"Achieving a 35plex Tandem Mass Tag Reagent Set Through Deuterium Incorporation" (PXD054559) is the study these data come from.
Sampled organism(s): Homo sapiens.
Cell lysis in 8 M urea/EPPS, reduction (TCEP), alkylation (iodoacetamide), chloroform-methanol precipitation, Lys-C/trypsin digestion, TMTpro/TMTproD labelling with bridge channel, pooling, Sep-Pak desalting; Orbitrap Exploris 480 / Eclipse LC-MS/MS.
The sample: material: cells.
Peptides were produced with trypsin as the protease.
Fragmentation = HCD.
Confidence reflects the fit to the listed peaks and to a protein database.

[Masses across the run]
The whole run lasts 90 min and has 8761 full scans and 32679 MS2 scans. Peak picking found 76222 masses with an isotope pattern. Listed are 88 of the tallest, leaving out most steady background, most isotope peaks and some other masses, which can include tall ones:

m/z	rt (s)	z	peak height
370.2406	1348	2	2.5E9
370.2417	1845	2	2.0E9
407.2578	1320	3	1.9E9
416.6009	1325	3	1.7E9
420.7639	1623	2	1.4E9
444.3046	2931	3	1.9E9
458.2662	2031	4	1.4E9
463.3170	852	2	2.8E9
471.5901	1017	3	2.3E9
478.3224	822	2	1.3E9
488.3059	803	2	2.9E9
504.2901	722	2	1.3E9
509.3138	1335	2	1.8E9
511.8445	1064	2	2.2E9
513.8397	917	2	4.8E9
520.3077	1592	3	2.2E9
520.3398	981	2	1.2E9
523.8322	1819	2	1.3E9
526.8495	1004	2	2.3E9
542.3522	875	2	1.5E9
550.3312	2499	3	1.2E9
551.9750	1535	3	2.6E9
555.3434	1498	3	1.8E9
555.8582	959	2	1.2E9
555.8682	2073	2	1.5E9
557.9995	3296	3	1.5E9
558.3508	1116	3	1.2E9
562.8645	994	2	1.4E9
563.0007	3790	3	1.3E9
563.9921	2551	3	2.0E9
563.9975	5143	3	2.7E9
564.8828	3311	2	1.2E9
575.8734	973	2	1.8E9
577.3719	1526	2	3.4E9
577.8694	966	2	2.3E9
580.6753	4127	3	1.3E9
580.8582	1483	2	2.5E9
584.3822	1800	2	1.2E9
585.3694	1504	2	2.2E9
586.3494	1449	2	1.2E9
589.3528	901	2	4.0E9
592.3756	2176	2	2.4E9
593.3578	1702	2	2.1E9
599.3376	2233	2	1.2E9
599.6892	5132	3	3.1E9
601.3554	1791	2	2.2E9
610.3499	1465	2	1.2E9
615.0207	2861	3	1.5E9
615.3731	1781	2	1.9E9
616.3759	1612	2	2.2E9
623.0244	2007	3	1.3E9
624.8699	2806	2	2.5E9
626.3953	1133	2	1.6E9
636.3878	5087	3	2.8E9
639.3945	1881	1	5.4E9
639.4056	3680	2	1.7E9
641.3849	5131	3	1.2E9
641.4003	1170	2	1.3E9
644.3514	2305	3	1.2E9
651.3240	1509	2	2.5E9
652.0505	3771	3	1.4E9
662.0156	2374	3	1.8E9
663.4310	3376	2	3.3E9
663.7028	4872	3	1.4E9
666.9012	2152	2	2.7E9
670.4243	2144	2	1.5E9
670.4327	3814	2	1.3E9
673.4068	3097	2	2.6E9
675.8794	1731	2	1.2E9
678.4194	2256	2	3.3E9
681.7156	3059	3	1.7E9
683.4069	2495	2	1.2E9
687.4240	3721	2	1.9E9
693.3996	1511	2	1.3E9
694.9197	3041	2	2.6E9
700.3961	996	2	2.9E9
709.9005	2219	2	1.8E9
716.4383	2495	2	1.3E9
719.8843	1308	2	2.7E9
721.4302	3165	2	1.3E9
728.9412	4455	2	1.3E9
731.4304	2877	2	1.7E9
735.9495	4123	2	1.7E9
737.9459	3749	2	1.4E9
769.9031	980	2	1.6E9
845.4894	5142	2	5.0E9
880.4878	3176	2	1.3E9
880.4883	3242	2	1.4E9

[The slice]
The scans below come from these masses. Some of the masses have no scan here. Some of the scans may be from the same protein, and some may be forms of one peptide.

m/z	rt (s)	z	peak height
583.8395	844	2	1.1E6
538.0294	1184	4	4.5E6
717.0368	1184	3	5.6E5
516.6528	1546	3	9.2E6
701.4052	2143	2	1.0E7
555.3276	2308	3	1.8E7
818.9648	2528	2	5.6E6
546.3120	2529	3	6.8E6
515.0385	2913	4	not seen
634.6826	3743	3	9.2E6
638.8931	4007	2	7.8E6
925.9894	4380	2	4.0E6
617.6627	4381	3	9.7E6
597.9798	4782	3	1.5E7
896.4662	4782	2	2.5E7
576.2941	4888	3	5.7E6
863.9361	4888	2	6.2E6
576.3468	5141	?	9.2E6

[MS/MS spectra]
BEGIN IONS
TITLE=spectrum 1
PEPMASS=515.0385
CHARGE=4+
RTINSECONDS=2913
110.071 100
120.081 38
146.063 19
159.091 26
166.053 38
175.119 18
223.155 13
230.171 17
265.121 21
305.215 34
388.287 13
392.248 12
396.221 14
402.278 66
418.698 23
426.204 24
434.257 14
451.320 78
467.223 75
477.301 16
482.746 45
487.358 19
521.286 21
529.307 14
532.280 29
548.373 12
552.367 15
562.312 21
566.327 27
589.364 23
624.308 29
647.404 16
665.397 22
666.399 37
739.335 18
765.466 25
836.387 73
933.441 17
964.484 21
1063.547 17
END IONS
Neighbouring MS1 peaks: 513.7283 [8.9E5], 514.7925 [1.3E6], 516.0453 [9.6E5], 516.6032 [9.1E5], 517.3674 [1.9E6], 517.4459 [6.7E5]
ID: [Acetyl]-MMGHRPVLVLSQNTK[TMTpro], 90%
Protein: T-complex protein 1 subunit gamma (CCT3, P49368)
What each peak is:
110.071: immonium H
451.320: y1
482.746: b8++
305.215: tag ion
532.280: b9++
426.204: b7++
964.484: b8
146.063: a1
1063.547: b9
552.367: y2

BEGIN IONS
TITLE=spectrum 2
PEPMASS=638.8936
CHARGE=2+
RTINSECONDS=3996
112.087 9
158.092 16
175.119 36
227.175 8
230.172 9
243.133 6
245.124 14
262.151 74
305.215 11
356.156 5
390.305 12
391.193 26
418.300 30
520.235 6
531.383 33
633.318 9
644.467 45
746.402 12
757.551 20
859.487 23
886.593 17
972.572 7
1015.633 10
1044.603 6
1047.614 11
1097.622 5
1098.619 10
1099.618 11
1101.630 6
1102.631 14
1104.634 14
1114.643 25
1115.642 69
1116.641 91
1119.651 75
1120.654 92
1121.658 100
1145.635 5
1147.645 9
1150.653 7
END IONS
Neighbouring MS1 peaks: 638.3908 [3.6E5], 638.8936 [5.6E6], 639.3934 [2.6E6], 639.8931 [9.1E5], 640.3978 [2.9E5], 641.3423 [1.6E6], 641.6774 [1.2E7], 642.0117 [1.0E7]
ID: [TMTpro]-LLLLEESR, 99%
Protein: BRD4-interacting chromatin-remodeling complex-associated protein (BICRA, Q9NZM4)
What each peak is:
262.151: y2
644.467: b3
175.119: y1
531.383: b2
418.300: b1
391.193: y3
859.487: y7
757.551: b4
886.593: b5
158.092: y1-NH3
245.124: y2-NH3
390.305: a1
746.402: y6
305.215: tag ion
1015.633: b6
633.318: y5
112.087: immonium R-NH3
520.235: y4

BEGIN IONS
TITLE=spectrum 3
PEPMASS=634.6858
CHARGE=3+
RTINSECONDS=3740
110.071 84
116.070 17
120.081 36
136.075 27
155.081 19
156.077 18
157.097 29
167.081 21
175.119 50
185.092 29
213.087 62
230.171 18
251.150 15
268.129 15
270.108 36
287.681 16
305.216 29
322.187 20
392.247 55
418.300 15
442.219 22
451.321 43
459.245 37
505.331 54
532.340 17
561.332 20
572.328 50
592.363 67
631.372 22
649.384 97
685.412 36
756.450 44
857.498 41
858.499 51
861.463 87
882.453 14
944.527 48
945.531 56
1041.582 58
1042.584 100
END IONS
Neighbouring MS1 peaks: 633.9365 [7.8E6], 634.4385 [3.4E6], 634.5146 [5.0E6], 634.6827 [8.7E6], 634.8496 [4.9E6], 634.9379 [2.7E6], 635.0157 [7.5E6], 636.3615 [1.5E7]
ID: [TMTpro]-SLSGPDPSTAILHFR, 99%
Protein: Microsomal glutathione S-transferase 1 (MGST1, P10620)
What each peak is:
649.384: b4
861.463: b6
110.071: immonium H
592.363: b3
213.087: internal-PD
1041.582: y9
945.531: y8 isotope
392.247: b1
505.331: b2
175.119: y1
572.328: y4
944.527: y8
756.450: y6
857.498: y7
459.245: y3
270.108: internal-GPD
685.412: y5
120.081: immonium F
157.097: internal-PS-CO
185.092: internal-PS
305.216: tag ion
631.372: b4-H2O
442.219: y3-NH3
167.081: internal-PS-H2O
322.187: y2
155.081: internal-GP
251.150: internal-LH

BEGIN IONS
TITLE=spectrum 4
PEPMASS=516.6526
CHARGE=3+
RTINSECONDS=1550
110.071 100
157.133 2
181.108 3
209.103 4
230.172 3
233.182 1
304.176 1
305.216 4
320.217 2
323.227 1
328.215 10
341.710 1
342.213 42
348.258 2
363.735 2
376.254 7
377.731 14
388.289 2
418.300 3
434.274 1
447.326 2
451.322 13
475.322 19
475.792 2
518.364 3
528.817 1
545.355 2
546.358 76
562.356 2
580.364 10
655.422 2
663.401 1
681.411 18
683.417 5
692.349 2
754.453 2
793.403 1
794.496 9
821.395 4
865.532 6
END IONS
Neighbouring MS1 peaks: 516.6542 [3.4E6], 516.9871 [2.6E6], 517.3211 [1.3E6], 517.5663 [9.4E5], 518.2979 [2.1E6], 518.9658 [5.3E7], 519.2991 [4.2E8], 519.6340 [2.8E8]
ID: [TMTpro]-AVAHALTEK[TMTpro], 99%
Protein: T-complex protein 1 subunit gamma (CCT3, P49368)
What each peak is:
110.071: immonium H
546.358: b3
342.213: b4++
475.322: b2
681.411: y3
377.731: b5++
451.322: y1
580.364: y2
794.496: y4
376.254: b1
865.532: y5
683.417: b4
209.103: internal-AH
305.216: tag ion
518.364: a3
181.108: internal-AH-CO
475.792: b7-H2O++
655.422: a4
447.326: a2
754.453: b5
562.356: y2-H2O
348.258: a1
434.274: b6++
663.401: y3-H2O

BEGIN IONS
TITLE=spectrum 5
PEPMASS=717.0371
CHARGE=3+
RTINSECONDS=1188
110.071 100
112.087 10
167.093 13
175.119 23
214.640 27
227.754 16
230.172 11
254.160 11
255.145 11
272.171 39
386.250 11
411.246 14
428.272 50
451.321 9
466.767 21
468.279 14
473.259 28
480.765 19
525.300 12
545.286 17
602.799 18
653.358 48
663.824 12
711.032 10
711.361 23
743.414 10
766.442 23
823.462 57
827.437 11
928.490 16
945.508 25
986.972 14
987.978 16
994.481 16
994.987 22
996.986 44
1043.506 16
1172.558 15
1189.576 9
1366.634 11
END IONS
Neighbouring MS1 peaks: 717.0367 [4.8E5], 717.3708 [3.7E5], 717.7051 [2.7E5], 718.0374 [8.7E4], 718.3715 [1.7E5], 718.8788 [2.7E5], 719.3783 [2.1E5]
ID: [TMTpro]-YGQLGHEDTTSLDRPR, 99%
Protein: RCC1 domain-containing protein 1 (RCCD1, A6NED2)
What each peak is:
110.071: immonium H
823.462: b5
428.272: y3
653.358: b3
272.171: y2
473.259: y8++
214.640: y3++
945.508: y8
711.361: precursor-NH3+++
175.119: y1
766.442: b4
480.765: b6++
602.799: b8++
545.286: b7++
1043.506: y9-NH3
928.490: y8-NH3
1172.558: y10-NH3
411.246: y3-NH3
468.279: b1
525.300: b2
663.824: y11++
254.160: y2-H2O
1366.634: y12-NH3
827.437: y7-NH3
255.145: y2-NH3
711.032: precursor-H2O+++
112.087: immonium R-NH3
743.414: y6
1189.576: y10

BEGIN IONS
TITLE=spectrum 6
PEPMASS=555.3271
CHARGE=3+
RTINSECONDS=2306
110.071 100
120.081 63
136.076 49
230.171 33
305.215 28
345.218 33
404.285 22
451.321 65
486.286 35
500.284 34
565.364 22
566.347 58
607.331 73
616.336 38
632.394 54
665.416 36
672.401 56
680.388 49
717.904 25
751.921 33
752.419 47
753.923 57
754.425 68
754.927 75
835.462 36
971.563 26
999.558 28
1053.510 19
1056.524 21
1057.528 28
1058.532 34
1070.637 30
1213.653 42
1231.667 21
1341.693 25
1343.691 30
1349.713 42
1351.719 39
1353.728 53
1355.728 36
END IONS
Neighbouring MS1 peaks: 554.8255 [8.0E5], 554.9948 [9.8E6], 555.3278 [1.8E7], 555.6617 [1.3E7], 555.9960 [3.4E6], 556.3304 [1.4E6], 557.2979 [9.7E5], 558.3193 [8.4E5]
ID: [TMTpro]-RVEYFVDK[TMTpro], 98%
Protein: RCC1 domain-containing protein 1 (RCCD1, A6NED2)
What each peak is:
607.331: b7++
451.321: y1
120.081: immonium F
566.347: y2
672.401: b3-NH3
136.076: immonium Y
1213.653: b7
665.416: y3
835.462: b4-NH3
500.284: b5++
345.218: b3++
305.215: tag ion
999.558: b5
971.563: a5

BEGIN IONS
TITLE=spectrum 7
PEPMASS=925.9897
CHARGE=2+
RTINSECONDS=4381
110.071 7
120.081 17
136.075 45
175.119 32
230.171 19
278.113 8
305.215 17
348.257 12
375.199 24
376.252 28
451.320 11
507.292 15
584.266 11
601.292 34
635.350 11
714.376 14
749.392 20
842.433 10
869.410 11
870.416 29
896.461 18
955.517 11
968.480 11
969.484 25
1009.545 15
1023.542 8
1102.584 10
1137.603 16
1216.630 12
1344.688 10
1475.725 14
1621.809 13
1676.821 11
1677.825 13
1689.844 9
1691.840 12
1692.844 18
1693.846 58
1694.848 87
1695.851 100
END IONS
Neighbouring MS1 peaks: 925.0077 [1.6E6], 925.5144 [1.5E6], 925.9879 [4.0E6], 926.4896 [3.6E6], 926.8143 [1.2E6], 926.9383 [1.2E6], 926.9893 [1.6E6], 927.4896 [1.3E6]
ID: [TMTpro]-AMQNFLQLPEAER, 99%
Protein: DNA-binding protein SATB1 (SATB1, Q01826)
What each peak is:
601.292: y5
175.119: y1
376.252: b1
375.199: y3
749.392: b4
896.461: b5
120.081: immonium F
305.215: tag ion
1137.603: b7
1009.545: b6
507.292: b2
1475.725: y12
714.376: y6
348.257: a1
1216.630: y10
635.350: b3
955.517: y8
584.266: y5-NH3
1344.688: y11
842.433: y7
1102.584: y9

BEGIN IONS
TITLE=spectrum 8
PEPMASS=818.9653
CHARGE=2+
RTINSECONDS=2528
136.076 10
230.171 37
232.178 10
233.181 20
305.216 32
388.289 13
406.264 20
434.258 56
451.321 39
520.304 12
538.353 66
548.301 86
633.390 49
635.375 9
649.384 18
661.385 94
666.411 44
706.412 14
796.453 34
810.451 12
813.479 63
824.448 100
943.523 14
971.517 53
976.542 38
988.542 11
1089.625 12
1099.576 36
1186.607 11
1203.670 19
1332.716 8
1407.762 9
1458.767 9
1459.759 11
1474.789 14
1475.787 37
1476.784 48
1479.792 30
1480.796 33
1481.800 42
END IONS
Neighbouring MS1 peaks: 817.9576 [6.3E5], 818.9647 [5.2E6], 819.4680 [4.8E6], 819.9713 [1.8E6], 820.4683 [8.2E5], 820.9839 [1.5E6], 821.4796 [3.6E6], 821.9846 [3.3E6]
ID: [TMTpro]-ENLYFQSK[TMTpro], 99%
Protein: Alpha-catulin (CTNNAL1, Q9UBT7)
What each peak is:
824.448: b4
661.385: b3
548.301: b2
538.353: y2
813.479: y4
434.258: b1
971.517: b5
633.390: a3
666.411: y3
451.321: y1
976.542: y5
1099.576: b6
796.453: y4-NH3
305.216: tag ion
406.264: a1
1203.670: y7
649.384: y3-NH3
943.523: a5
520.304: a2
810.451: precursor-NH3++
1089.625: y6
1186.607: b7
136.076: immonium Y

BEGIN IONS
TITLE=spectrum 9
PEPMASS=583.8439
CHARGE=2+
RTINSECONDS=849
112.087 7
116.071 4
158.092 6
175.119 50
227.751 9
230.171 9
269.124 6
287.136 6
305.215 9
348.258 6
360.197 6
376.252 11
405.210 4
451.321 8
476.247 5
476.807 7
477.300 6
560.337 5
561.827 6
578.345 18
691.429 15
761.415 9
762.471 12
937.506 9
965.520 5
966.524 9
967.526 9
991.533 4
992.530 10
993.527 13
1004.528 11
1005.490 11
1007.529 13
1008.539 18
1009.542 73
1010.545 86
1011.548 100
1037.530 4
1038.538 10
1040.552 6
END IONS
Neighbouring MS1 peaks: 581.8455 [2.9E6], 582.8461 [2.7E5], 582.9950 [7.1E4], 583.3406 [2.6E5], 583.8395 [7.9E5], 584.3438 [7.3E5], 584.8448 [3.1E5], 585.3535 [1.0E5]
ID: [TMTpro]-TATIATER, 90%
Protein: DNA-binding protein SATB1 (SATB1, Q01826)
What each peak is:
175.119: y1
578.345: b3
691.429: b4
762.471: b5
761.415: y7
305.215: tag ion
112.087: immonium R-NH3
158.092: y1-NH3
477.300: b2
287.136: y2-NH3
476.247: y4
560.337: b3-H2O
405.210: y3

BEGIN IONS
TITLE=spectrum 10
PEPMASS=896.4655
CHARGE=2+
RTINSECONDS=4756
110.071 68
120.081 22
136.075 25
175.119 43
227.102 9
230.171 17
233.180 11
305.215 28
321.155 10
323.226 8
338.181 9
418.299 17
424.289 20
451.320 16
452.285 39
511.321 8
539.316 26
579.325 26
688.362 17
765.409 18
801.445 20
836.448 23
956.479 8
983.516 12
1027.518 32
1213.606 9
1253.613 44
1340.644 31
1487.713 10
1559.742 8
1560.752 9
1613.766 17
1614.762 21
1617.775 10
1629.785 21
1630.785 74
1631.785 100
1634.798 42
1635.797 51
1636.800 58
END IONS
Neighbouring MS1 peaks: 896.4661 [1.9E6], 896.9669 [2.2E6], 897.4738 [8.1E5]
ID: [TMTpro]-FSPEAFTEQLYR, 99%
Protein: Alpha-1,3/1,6-mannosyltransferase ALG2 (ALG2, Q9H553)
What each peak is:
1253.613: y10
175.119: y1
452.285: b1
1027.518: y8
1340.644: y11
305.215: tag ion
539.316: b2
579.325: y4
136.075: immonium Y
836.448: b5
120.081: immonium F
424.289: a1
765.409: b4
983.516: b6
321.155: y2-NH3
1213.606: b8
338.181: y2
956.479: y7
511.321: a2

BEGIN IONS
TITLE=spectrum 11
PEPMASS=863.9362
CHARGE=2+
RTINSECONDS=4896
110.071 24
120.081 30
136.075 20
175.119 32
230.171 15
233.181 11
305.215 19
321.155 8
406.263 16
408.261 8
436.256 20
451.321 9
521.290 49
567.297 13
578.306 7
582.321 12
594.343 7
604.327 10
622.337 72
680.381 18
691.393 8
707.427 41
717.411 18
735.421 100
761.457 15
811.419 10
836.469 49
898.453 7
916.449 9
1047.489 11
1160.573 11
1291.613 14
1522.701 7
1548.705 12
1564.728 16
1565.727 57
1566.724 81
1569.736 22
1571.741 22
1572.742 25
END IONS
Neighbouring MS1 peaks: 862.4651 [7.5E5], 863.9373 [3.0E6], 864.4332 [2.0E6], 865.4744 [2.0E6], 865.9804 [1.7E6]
ID: [TMTpro]-MMLMSTATAFYR, 99%
Protein: Microsomal glutathione S-transferase 1 (MGST1, P10620)
What each peak is:
175.119: y1
120.081: immonium F
136.075: immonium Y
436.256: b1
305.215: tag ion
680.381: b3
1291.613: y11
567.297: b2
1047.489: y9
1160.573: y10
811.419: b4
916.449: y8
321.155: y2-NH3
408.261: a1
898.453: b5

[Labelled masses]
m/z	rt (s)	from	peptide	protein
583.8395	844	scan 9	[TMTpro]-TATIATER	SATB1
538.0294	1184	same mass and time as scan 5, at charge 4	[TMTpro]-YGQLGHEDTTSLDRPR	RCCD1
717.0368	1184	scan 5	[TMTpro]-YGQLGHEDTTSLDRPR	RCCD1
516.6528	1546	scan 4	[TMTpro]-AVAHALTEK[TMTpro]	CCT3
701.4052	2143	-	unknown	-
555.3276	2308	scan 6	[TMTpro]-RVEYFVDK[TMTpro]	RCCD1
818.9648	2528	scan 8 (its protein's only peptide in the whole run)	[TMTpro]-ENLYFQSK[TMTpro]	CTNNAL1 (rests on one peptide)
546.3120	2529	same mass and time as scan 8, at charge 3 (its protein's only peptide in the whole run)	[TMTpro]-ENLYFQSK[TMTpro]	CTNNAL1 (rests on one peptide)
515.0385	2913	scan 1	[Acetyl]-MMGHRPVLVLSQNTK[TMTpro]	CCT3
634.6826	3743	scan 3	[TMTpro]-SLSGPDPSTAILHFR	MGST1
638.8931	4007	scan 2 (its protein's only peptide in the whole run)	[TMTpro]-LLLLEESR	BICRA (rests on one peptide)
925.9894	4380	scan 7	[TMTpro]-AMQNFLQLPEAER	SATB1
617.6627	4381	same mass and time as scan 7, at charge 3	[TMTpro]-AMQNFLQLPEAER	SATB1
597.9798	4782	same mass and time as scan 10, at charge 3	[TMTpro]-FSPEAFTEQLYR	ALG2
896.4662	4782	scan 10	[TMTpro]-FSPEAFTEQLYR	ALG2
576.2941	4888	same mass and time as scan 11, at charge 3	[TMTpro]-MMLMSTATAFYR	MGST1
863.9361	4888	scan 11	[TMTpro]-MMLMSTATAFYR	MGST1
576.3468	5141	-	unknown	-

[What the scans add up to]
- Scans 1 and 4: 2 peptides of T-complex protein 1 subunit gamma (CCT3, P49368). These scans cover residues 1-15 and 417-425 of its 545 residues.
- Scans 3 and 11: 2 peptides of Microsomal glutathione S-transferase 1 (MGST1, P10620). These scans cover residues 27-38 and 94-108 of its 155 residues.
- Scans 5 and 6: 2 peptides of RCC1 domain-containing protein 1 (RCCD1, A6NED2). These scans cover residues 329-352 of its 376 residues.
- Scans 7 and 9: 2 peptides of DNA-binding protein SATB1 (SATB1, Q01826). These scans cover residues 428-440 and 476-483 of its 763 residues.